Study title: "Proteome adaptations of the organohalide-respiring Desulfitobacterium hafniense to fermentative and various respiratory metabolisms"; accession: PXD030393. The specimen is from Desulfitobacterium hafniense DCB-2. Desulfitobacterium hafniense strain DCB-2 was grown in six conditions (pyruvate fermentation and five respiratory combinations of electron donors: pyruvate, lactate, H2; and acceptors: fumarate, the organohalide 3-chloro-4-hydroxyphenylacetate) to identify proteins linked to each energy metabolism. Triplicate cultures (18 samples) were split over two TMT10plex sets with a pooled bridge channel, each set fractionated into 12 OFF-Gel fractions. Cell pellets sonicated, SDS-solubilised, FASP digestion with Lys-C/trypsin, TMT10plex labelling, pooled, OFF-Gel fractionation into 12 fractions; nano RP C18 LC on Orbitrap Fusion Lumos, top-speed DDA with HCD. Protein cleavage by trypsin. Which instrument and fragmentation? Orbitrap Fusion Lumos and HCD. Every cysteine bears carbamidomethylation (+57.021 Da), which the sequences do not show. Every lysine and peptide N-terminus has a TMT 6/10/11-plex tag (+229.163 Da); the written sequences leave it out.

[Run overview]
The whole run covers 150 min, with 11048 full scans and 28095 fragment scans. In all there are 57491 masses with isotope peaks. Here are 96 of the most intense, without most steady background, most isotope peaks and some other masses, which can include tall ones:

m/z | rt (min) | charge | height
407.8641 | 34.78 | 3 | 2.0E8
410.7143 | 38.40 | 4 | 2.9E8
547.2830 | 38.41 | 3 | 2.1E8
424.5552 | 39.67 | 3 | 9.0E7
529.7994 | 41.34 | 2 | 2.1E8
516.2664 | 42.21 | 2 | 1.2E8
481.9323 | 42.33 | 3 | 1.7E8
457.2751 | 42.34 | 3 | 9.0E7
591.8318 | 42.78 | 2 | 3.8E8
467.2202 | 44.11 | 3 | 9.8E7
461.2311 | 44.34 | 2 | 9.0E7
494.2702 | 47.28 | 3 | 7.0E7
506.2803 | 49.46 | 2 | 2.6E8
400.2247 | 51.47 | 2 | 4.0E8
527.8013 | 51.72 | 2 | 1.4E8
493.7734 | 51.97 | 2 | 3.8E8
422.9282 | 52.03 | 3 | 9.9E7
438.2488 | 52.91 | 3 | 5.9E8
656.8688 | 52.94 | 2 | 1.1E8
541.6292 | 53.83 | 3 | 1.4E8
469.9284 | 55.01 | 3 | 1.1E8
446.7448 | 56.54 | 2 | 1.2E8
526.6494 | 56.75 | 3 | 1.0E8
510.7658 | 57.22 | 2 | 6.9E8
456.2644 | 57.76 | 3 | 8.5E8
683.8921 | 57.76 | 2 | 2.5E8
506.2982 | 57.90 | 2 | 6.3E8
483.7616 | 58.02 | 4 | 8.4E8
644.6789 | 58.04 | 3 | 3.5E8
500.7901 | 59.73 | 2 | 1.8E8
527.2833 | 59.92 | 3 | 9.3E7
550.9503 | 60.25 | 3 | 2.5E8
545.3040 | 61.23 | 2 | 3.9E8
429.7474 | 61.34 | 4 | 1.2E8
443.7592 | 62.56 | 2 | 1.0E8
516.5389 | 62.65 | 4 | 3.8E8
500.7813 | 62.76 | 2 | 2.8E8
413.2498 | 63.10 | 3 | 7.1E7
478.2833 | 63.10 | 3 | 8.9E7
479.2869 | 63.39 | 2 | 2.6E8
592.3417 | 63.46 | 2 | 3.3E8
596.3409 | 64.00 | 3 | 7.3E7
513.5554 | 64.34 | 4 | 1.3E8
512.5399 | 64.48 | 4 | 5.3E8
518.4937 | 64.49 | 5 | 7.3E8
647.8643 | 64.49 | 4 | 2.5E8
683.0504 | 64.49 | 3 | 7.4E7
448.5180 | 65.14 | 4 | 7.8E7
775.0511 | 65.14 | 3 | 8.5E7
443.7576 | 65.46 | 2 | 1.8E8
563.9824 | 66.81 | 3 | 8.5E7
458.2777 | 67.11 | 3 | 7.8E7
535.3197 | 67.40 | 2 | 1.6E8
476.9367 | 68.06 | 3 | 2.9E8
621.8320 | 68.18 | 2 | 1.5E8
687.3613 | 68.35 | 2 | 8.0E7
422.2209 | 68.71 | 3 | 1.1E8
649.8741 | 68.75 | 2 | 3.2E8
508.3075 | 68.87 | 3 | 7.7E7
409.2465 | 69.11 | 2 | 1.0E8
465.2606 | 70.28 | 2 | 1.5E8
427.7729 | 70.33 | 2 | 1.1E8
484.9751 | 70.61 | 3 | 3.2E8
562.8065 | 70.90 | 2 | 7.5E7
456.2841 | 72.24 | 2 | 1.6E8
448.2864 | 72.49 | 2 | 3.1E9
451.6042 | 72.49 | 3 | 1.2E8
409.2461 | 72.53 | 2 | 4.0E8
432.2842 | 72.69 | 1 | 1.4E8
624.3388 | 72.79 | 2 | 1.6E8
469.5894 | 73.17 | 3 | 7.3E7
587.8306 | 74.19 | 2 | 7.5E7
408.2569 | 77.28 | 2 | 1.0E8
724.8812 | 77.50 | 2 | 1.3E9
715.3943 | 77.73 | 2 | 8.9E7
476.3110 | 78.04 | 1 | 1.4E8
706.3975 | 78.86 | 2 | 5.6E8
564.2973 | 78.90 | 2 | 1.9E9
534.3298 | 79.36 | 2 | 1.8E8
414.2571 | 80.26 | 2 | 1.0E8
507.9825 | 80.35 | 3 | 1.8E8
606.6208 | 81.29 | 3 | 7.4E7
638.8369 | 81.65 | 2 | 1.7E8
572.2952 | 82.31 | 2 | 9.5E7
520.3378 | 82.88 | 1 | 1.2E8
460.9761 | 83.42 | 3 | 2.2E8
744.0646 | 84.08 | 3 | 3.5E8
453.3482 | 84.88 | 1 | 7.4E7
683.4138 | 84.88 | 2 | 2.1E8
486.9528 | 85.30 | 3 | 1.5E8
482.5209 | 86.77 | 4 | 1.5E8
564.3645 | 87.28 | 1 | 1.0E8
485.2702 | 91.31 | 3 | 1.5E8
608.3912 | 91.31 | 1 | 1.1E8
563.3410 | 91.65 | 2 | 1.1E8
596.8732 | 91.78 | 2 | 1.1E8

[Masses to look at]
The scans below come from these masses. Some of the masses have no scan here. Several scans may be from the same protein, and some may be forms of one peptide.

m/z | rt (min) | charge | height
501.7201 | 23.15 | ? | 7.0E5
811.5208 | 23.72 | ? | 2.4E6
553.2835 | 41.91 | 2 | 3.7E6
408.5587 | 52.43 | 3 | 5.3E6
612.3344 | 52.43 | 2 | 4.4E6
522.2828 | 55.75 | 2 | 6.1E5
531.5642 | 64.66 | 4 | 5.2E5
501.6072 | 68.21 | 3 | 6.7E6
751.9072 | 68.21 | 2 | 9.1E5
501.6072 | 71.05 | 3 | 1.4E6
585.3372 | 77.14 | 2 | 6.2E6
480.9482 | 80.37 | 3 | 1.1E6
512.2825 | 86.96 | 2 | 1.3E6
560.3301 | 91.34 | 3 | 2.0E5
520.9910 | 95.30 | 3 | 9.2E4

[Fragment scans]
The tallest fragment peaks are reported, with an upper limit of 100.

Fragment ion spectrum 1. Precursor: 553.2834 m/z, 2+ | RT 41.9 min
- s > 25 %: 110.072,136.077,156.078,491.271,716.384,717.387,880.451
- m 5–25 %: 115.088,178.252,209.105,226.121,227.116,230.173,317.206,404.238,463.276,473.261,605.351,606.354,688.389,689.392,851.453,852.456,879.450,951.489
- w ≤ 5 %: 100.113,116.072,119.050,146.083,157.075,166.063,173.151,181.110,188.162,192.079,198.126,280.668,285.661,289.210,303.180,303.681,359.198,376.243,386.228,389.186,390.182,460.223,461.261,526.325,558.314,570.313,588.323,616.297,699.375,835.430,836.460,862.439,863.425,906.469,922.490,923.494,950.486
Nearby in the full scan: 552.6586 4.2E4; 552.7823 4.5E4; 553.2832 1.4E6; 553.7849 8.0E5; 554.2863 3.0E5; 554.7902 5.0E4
Peptide: SSSPQYAH, probability 99%
From: site-specific DNA-methyltransferase (adenine-specific) (Dhaf_3954, B8FSH9)
Fragment annotation: 110.072 [immonium H], 136.077 [immonium Y], 156.078 [y1], 198.126 [int PQ-CO], 209.105 [y2-H2O], 226.121 [int PQ], 227.116 [y2], 230.173 [cleaved tag], 289.210 [a1], 317.206 [b1], 376.243 [a2], 386.228 [b2-H2O], 389.186 [int PQY], 390.182 [y3], 404.238 [b2], 460.223 [int PQYA], 463.276 [a3], 473.261 [b3-H2O], 491.271 [b3], 570.313 [b4-H2O], 588.323 [b4], 688.389 [a5], 716.384 [b5], 851.453 [a6], 879.450 [b6], 922.490 [a7], 950.486 [b7]

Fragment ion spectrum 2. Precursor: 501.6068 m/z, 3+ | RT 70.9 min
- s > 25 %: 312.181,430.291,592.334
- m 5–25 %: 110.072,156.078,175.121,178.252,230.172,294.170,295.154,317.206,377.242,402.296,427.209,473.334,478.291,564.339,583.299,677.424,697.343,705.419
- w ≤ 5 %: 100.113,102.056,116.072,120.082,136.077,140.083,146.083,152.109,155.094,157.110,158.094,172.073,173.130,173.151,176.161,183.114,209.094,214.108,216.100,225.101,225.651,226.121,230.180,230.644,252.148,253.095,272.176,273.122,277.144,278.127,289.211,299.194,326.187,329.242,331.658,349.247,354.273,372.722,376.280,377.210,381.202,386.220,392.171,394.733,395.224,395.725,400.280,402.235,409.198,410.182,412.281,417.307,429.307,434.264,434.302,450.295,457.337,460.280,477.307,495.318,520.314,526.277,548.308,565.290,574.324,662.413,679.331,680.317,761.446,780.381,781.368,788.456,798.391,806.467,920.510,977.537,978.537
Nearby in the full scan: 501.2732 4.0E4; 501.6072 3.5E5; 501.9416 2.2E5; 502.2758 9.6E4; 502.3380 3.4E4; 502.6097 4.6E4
Peptide: FTNLTNGVN[Deamidated]HR, probability 99%
From: Alpha-1,4 glucan phosphorylase (Dhaf_3199, B8G1G6)
Fragment annotation: 110.072 [immonium H], 120.082 [immonium F], 157.110 [y1-H2O], 158.094 [y1-NH3], 172.073 [int NG], 175.121 [y1], 214.108 [y3²⁺], 216.100 [int TN], 225.101 [int N[Deamidated]H-CO], 230.172 [cleaved tag], 253.095 [int N[Deamidated]H], 273.122 [int TNG], 294.170 [y2-H2O], 295.154 [y2-NH3], 312.181 [y2], 349.247 [a1], 377.242 [b1], 409.198 [y3-H2O], 410.182 [y3-NH3], 427.209 [y3], 450.295 [a2], 460.280 [b2-H2O], 478.291 [b2], 526.277 [y4], 564.339 [a3], 574.324 [b3-H2O], 583.299 [y5], 592.334 [b3], 677.424 [a4], 680.317 [y6-NH3], 697.343 [y6], 705.419 [b4], 780.381 [y7-H2O], 781.368 [y7-NH3], 788.456 [b5-H2O], 798.391 [y7], 806.467 [b5], 920.510 [b6], 977.537 [b7], 978.537 [b7 iso1]

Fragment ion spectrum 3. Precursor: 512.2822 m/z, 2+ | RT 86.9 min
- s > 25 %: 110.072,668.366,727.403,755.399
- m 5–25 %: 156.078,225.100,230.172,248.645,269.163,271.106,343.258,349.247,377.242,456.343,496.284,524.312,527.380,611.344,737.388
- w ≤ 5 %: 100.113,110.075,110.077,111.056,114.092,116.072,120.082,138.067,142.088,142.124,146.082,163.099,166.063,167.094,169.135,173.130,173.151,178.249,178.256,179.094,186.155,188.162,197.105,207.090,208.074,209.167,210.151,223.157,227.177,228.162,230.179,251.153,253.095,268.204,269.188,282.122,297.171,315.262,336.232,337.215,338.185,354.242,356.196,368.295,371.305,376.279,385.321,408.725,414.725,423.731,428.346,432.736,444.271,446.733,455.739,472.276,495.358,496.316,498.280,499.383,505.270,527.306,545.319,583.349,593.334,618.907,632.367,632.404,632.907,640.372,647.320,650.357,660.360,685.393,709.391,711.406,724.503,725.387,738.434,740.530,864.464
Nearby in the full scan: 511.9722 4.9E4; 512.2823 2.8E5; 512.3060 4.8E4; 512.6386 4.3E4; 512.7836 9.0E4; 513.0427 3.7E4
Peptide: FFSGSHL, probability 98%
From: Uncharacterized protein (Dhaf_0837, B8FX14)
Fragment annotation: 110.072 [immonium H], 114.092 [y1-H2O], 120.082 [immonium F], 197.105 [int SH-CO], 207.090 [int SH-H2O], 225.100 [int SH], 230.172 [cleaved tag], 251.153 [y2-H2O], 269.163 [y2], 282.122 [int GSH], 338.185 [y3-H2O], 349.247 [a1], 356.196 [y3], 377.242 [b1], 446.733 [b6²⁺], 496.316 [a2], 524.312 [b2], 583.349 [a3], 593.334 [b3-H2O], 611.344 [b3], 640.372 [a4], 647.320 [y6], 650.357 [b4-H2O], 668.366 [b4], 727.403 [a5], 737.388 [b5-H2O], 755.399 [b5]

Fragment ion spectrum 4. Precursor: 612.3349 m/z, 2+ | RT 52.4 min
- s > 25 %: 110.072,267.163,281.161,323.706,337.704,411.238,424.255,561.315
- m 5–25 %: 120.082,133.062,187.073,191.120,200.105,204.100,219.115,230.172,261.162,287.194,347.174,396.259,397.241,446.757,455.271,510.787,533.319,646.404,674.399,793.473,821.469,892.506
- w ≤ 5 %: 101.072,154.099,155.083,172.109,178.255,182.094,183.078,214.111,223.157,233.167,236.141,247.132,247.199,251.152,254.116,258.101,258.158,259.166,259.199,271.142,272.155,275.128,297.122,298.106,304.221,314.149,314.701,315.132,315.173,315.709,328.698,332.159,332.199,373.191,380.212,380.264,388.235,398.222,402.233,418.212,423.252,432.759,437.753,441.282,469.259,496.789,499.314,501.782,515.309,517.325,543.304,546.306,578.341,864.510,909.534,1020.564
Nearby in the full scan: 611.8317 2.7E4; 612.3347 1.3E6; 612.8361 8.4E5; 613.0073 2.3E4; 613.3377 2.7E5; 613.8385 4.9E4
Peptide: GHHLFAQAN, probability 99%
From: Fatty acid biosynthesis transcriptional regulator (Dhaf_3822, B8FRS8)
Fragment annotation: 101.072 [immonium Q], 110.072 [immonium H], 120.082 [immonium F], 133.062 [y1], 172.109 [int AQ-CO], 187.073 [y2-NH3], 191.120 [int FA-CO], 200.105 [int AQ], 204.100 [y2], 219.115 [int FA], 223.157 [int HL-CO], 230.172 [cleaved tag], 233.167 [int LF-CO], 247.132 [int HH-CO], 251.152 [int HL], 259.199 [a1], 261.162 [int LF], 271.142 [int AQA], 275.128 [int HH], 287.194 [b1], 314.149 [y3-H2O], 315.132 [y3-NH3], 328.698 [b4-H2O²⁺], 332.159 [y3], 332.199 [int LFA], 337.704 [b4²⁺], 347.174 [int FAQ], 396.259 [a2], 398.222 [int HLF], 402.233 [b5-H2O²⁺], 411.238 [b5²⁺], 418.212 [int FAQA], 424.255 [b2], 437.753 [b6-H2O²⁺], 446.757 [b6²⁺], 469.259 [int HLFA], 501.782 [b7-H2O²⁺], 510.787 [b7²⁺], 533.319 [a3], 543.304 [b3-H2O], 546.306 [b8²⁺], 561.315 [b3], 646.404 [a4], 674.399 [b4], 793.473 [a5], 821.469 [b5], 864.510 [a6], 892.506 [b6], 1020.564 [b7]

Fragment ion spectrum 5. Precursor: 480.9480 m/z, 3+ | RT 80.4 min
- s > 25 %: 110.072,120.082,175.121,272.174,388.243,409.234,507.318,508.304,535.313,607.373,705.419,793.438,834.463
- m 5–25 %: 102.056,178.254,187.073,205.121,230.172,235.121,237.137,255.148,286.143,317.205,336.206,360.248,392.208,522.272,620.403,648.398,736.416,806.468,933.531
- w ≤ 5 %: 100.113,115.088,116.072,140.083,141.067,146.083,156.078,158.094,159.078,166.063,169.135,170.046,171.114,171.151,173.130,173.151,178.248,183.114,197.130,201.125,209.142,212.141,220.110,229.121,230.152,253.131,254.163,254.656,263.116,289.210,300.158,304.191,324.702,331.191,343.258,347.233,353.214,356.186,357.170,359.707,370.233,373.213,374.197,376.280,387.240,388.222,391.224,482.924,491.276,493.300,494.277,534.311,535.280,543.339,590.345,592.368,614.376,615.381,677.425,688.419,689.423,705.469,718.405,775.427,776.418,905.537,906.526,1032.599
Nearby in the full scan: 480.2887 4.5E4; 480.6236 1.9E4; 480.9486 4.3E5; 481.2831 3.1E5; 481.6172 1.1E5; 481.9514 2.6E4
Peptide: SAFLGEVVHPR, probability 99%
From: Uncharacterized protein (Dhaf_0825, B8FX02)
Fragment annotation: 102.056 [immonium E], 110.072 [immonium H], 120.082 [immonium F], 158.094 [y1-NH3], 159.078 [int GE-CO], 171.114 [int LG], 175.121 [y1], 187.073 [int GE], 201.125 [int EV-CO], 205.121 [y3²⁺], 209.142 [int VH-CO], 229.121 [int EV], 230.172 [cleaved tag], 235.121 [int HP], 237.137 [int VH], 254.163 [y2-H2O], 254.656 [y4²⁺], 255.148 [y2-NH3], 272.174 [y2], 286.143 [int GEV], 289.210 [a1], 300.158 [int LGE], 304.191 [y5²⁺], 317.205 [b1], 336.206 [int VVH], 359.707 [y6-H2O²⁺], 360.248 [a2], 370.233 [b2-H2O], 388.222 [y7-H2O²⁺], 388.243 [b2], 391.224 [y3-H2O], 392.208 [y3-NH3], 409.234 [y3], 491.276 [y4-NH3], 507.318 [a3], 508.304 [y4], 535.313 [b3], 590.345 [y5-NH3], 607.373 [y5], 620.403 [a4], 648.398 [b4], 677.425 [a5], 705.419 [b5], 718.405 [y6-H2O], 736.416 [y6], 775.427 [y7-H2O], 776.418 [y7-NH3], 793.438 [y7], 806.468 [a6], 834.463 [b6], 905.537 [a7], 906.526 [y8], 933.531 [b7], 1032.599 [b8]

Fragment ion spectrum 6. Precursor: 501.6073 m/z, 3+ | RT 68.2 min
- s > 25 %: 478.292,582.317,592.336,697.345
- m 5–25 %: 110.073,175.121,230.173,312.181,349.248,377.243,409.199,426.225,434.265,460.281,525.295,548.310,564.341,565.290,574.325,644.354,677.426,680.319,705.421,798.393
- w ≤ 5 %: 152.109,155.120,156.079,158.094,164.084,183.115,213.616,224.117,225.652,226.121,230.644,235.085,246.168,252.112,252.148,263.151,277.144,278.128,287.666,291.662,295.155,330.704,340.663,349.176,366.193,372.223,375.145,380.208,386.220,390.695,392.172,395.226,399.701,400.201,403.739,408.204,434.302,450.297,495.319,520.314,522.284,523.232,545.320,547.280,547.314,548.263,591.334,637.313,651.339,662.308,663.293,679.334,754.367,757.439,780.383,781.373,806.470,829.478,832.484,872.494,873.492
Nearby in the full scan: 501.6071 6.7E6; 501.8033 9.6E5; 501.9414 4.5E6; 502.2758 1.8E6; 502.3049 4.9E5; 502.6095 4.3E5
Same precursor as scan 2, but 3 min earlier. A modification may sit on another residue here, which would move the fragments between the two sites. Recurring here: scan 2's b2, b3, b4, b5, y1, y2, y6 and y7.
Peptide: FTNLTN[Deamidated]GVNHR, probability 99%
From: Alpha-1,4 glucan phosphorylase (Dhaf_3199, B8G1G6)
Fragment annotation: 110.073 [immonium H], 158.094 [y1-NH3], 175.121 [y1], 213.616 [y3²⁺], 224.117 [int NH-CO], 230.173 [cleaved tag], 252.112 [int NH], 263.151 [y4²⁺], 291.662 [y5²⁺], 295.155 [y2-NH3], 312.181 [y2], 340.663 [y6-NH3²⁺], 349.176 [y6²⁺], 349.248 [a1], 377.243 [b1], 390.695 [y7-H2O²⁺], 399.701 [y7²⁺], 400.201 [y7²⁺ iso1], 408.204 [int GVNH], 409.199 [y3-NH3], 426.225 [y3], 450.297 [a2], 460.281 [b2-H2O], 478.292 [b2], 525.295 [y4], 564.341 [a3], 565.290 [y5-NH3], 574.325 [b3-H2O], 582.317 [y5], 592.336 [b3], 677.426 [a4], 680.319 [y6-NH3], 697.345 [y6], 705.421 [b4], 780.383 [y7-H2O], 781.373 [y7-NH3], 798.393 [y7], 806.470 [b5]

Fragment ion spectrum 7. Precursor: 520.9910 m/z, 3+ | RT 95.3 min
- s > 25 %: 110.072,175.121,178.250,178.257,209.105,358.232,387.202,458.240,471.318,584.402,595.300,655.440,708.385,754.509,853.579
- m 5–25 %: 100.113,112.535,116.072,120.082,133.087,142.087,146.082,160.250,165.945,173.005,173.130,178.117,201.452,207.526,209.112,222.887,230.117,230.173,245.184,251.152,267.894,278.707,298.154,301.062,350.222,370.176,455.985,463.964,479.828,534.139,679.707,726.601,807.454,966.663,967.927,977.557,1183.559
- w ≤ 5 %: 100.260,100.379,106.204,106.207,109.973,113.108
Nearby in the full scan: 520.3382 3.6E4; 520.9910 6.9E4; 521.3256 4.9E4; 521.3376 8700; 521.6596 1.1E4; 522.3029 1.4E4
Peptide: QLIAVVLHAPDR, probability 99%
From: serine-type D-Ala-D-Ala carboxypeptidase (Dhaf_3668, B8FQZ8)
Fragment annotation: 110.072 [immonium H], 175.121 [y1], 209.105 [int HA], 230.173 [cleaved tag], 251.152 [int LH], 298.154 [y5²⁺], 350.222 [int VLH], 358.232 [b1], 370.176 [y3-NH3], 387.202 [y3], 458.240 [y4], 471.318 [b2], 584.402 [b3], 595.300 [y5], 655.440 [b4], 708.385 [y6], 754.509 [b5], 807.454 [y7], 853.579 [b6], 966.663 [b7], 977.557 [y9]

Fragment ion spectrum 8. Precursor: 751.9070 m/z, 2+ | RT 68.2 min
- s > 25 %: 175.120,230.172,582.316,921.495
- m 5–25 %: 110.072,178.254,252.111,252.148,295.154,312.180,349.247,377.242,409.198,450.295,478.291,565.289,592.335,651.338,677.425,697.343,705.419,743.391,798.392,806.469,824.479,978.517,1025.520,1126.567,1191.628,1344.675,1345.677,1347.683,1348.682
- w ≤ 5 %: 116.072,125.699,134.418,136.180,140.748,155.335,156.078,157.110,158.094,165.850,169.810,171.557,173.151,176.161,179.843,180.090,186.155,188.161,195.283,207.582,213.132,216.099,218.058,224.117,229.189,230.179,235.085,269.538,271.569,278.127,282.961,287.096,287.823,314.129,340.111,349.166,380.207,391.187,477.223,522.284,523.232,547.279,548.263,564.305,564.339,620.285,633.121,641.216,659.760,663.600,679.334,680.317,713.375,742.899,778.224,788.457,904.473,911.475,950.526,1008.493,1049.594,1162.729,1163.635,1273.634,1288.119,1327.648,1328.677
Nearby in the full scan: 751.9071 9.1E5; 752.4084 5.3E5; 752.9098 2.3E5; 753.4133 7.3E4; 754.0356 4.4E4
Same neutral mass as scan 6, at another charge and at about the same time. Recurring here: that scan's b3, b4, b5, y1, y2, y5, y6 and y7.
Peptide: FTNLTN[Deamidated]GVNHR, probability 99%
From: Alpha-1,4 glucan phosphorylase (Dhaf_3199, B8G1G6)
Fragment annotation: 110.072 [immonium H], 157.110 [y1-H2O], 158.094 [y1-NH3], 175.120 [y1], 216.099 [int TN], 224.117 [int NH-CO], 230.172 [cleaved tag], 252.111 [int NH], 295.154 [y2-NH3], 312.180 [y2], 349.247 [a1], 377.242 [b1], 391.187 [y7-NH3²⁺], 409.198 [y3-NH3], 450.295 [a2], 478.291 [b2], 564.339 [a3], 565.289 [y5-NH3], 582.316 [y5], 592.335 [b3], 677.425 [a4], 680.317 [y6-NH3], 697.343 [y6], 705.419 [b4], 742.899 [precursor-H2O²⁺], 743.391 [precursor-NH3²⁺], 788.457 [b5-H2O], 798.392 [y7], 806.469 [b5], 904.473 [b6-NH3], 911.475 [y8], 921.495 [b6], 950.526 [a7], 978.517 [b7], 1008.493 [y9-NH3], 1025.520 [y9], 1126.567 [y10], 1163.635 [a9], 1191.628 [b9]

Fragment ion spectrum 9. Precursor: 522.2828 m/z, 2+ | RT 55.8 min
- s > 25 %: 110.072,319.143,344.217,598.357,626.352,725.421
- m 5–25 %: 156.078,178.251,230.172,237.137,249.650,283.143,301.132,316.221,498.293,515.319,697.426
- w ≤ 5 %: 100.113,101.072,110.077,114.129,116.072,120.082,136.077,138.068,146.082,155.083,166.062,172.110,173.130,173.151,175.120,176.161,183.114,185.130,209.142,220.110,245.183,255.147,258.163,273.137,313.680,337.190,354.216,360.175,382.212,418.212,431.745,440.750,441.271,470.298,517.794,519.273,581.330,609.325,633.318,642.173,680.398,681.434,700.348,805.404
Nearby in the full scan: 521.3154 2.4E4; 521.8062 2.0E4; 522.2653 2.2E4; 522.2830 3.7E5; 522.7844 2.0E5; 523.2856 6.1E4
Peptide: NPGQVHY, probability 98%
From: site-specific DNA-methyltransferase (adenine-specific) (Dhaf_3954, B8FSH9)
Fragment annotation: 101.072 [immonium Q], 110.072 [immonium H], 136.077 [immonium Y], 155.083 [int PG], 209.142 [int VH-CO], 230.172 [cleaved tag], 237.137 [int VH], 283.143 [int PGQ], 301.132 [y2-H2O], 316.221 [a1], 319.143 [y2], 344.217 [b1], 382.212 [int PGQV], 418.212 [y3], 431.745 [b6²⁺], 441.271 [b2], 470.298 [a3], 498.293 [b3], 519.273 [int PGQVH], 598.357 [a4], 609.325 [b4-NH3], 626.352 [b4], 697.426 [a5], 700.348 [y6], 725.421 [b5]

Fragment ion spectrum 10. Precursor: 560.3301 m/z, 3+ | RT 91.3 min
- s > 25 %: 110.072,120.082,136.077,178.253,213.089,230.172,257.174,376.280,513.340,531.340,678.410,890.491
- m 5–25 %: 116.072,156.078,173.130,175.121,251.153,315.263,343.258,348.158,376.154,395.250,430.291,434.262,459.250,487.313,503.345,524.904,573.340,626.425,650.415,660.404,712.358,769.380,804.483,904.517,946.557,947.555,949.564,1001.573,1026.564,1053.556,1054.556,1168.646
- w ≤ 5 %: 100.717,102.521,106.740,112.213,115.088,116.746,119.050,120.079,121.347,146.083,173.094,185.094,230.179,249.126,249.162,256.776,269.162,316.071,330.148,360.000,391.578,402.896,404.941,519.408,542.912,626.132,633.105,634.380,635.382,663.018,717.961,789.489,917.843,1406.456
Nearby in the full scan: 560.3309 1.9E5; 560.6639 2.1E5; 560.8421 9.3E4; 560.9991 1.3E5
Peptide: ISTFPDYLHK, probability 99%
From: AAA ATPase (Dhaf_2042, B8FRU1)
Fragment annotation: 110.072 [immonium H], 120.082 [immonium F], 136.077 [immonium Y], 185.094 [int PD-CO], 213.089 [int PD], 230.172 [cleaved tag], 249.126 [int TF], 251.153 [int LH], 257.174 [y2²⁺], 315.263 [a1], 343.258 [b1], 376.154 [int PDY], 376.280 [y1], 395.250 [y4²⁺], 430.291 [b2], 503.345 [a3], 513.340 [y2], 531.340 [b3], 626.425 [y3], 650.415 [a4], 660.404 [b4-H2O], 678.410 [b4], 789.489 [y4], 890.491 [b6], 904.517 [y5], 1001.573 [y6], 1053.556 [b7], 1054.556 [b7 iso1]

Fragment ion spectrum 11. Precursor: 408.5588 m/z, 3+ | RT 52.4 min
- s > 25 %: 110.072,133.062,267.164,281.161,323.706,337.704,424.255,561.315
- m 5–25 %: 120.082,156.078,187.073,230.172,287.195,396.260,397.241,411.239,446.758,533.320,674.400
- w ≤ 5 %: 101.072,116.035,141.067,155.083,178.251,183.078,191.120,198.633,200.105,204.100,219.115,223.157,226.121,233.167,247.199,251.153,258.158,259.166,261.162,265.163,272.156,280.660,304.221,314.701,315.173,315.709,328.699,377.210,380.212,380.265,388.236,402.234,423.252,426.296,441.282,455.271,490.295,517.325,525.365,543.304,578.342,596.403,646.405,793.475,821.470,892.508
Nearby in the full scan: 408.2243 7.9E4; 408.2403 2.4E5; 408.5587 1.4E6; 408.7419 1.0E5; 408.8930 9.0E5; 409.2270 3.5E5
The same neutral mass as scan 4, at another charge and at about the same time. The peaks in common include that scan's b4, b4²⁺, b5, b5²⁺, b6, b6²⁺, y1 and y2.
Peptide: GHHLFAQAN, probability 99%
From: Fatty acid biosynthesis transcriptional regulator (Dhaf_3822, B8FRS8)
Fragment annotation: 101.072 [immonium Q], 110.072 [immonium H], 116.035 [y1-NH3], 120.082 [immonium F], 133.062 [y1], 187.073 [y2-NH3], 191.120 [int FA-CO], 200.105 [int AQ], 204.100 [y2], 219.115 [int FA], 223.157 [int HL-CO], 230.172 [cleaved tag], 233.167 [int LF-CO], 251.153 [int HL], 261.162 [int LF], 272.156 [b3-H2O²⁺], 281.161 [b3²⁺], 287.195 [b1], 328.699 [b4-H2O²⁺], 337.704 [b4²⁺], 396.260 [a2], 402.234 [b5-H2O²⁺], 411.239 [b5²⁺], 424.255 [b2], 446.758 [b6²⁺], 533.320 [a3], 543.304 [b3-H2O], 561.315 [b3], 646.405 [a4], 674.400 [b4], 793.475 [a5], 821.470 [b5], 892.508 [b6]

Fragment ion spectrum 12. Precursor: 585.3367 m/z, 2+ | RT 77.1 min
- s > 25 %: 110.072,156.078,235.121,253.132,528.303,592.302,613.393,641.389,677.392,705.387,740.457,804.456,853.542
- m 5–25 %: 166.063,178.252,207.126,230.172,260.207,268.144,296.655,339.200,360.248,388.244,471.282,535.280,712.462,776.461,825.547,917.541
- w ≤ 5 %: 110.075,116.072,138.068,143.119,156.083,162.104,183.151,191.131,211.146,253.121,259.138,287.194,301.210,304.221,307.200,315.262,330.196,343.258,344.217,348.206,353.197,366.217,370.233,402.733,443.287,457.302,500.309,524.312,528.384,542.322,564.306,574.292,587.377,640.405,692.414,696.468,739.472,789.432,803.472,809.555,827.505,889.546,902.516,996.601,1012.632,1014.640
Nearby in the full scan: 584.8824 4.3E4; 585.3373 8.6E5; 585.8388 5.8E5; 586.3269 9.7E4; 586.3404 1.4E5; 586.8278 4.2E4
Peptide: GTM[Oxidation]GIVLPH, probability 99%
From: site-specific DNA-methyltransferase (adenine-specific) (Dhaf_3954, B8FSH9)
Fragment annotation: 110.072 [immonium H], 138.068 [y1-H2O], 156.078 [y1], 183.151 [int LP-CO], 211.146 [int LP], 230.172 [cleaved tag], 235.121 [y2-H2O], 253.132 [y2], 287.194 [b1], 348.206 [y3-H2O], 360.248 [a2], 366.217 [y3], 370.233 [b2-H2O], 388.244 [b2], 471.282 [b3-CH4SO], 528.303 [b4-CH4SO], 535.280 [b3], 564.306 [a4], 574.292 [b4-H2O], 592.302 [b4], 641.389 [b5-CH4SO], 677.392 [a5], 705.387 [b5], 740.457 [b6-CH4SO], 776.461 [a6], 804.456 [b6], 853.542 [b7-CH4SO], 889.546 [a7], 917.541 [b7]

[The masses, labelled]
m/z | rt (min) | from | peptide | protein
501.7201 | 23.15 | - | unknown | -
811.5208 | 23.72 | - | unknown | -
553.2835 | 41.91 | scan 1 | SSSPQYAH | site-specific DNA-methyltransferase (adenine-specific) (B8FSH9)
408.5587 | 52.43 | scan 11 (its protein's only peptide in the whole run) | GHHLFAQAN | Fatty acid biosynthesis transcriptional regulator (B8FRS8) (rests on one peptide)
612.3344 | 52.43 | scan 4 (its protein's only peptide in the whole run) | GHHLFAQAN | Fatty acid biosynthesis transcriptional regulator (B8FRS8) (rests on one peptide)
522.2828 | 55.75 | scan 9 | NPGQVHY | site-specific DNA-methyltransferase (adenine-specific) (B8FSH9)
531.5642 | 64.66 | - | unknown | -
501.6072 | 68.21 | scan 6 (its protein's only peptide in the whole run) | FTNLTN[Deamidated]GVNHR | Alpha-1,4 glucan phosphorylase (B8G1G6) (rests on one peptide)
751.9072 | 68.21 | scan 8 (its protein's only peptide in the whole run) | FTNLTN[Deamidated]GVNHR | Alpha-1,4 glucan phosphorylase (B8G1G6) (rests on one peptide)
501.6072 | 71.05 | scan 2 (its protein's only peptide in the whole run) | FTNLTNGVN[Deamidated]HR | Alpha-1,4 glucan phosphorylase (B8G1G6) (rests on one peptide)
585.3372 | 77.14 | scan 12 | GTM[Oxidation]GIVLPH | site-specific DNA-methyltransferase (adenine-specific) (B8FSH9)
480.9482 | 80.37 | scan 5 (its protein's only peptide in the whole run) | SAFLGEVVHPR | Uncharacterized protein (B8FX02) (rests on one peptide)
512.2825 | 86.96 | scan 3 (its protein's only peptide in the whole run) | FFSGSHL | Uncharacterized protein (B8FX14) (rests on one peptide)
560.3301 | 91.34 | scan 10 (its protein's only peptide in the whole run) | ISTFPDYLHK | AAA ATPase (B8FRU1) (rests on one peptide)
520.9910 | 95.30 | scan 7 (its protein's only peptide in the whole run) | QLIAVVLHAPDR | serine-type D-Ala-D-Ala carboxypeptidase (B8FQZ8) (rests on one peptide)

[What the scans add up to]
- Scans 1, 9 and 12: 3 peptides of site-specific DNA-methyltransferase (adenine-specific) (Dhaf_3954, B8FSH9). These scans cover residues 239-245, 345-353 and 441-448 of its 525 residues.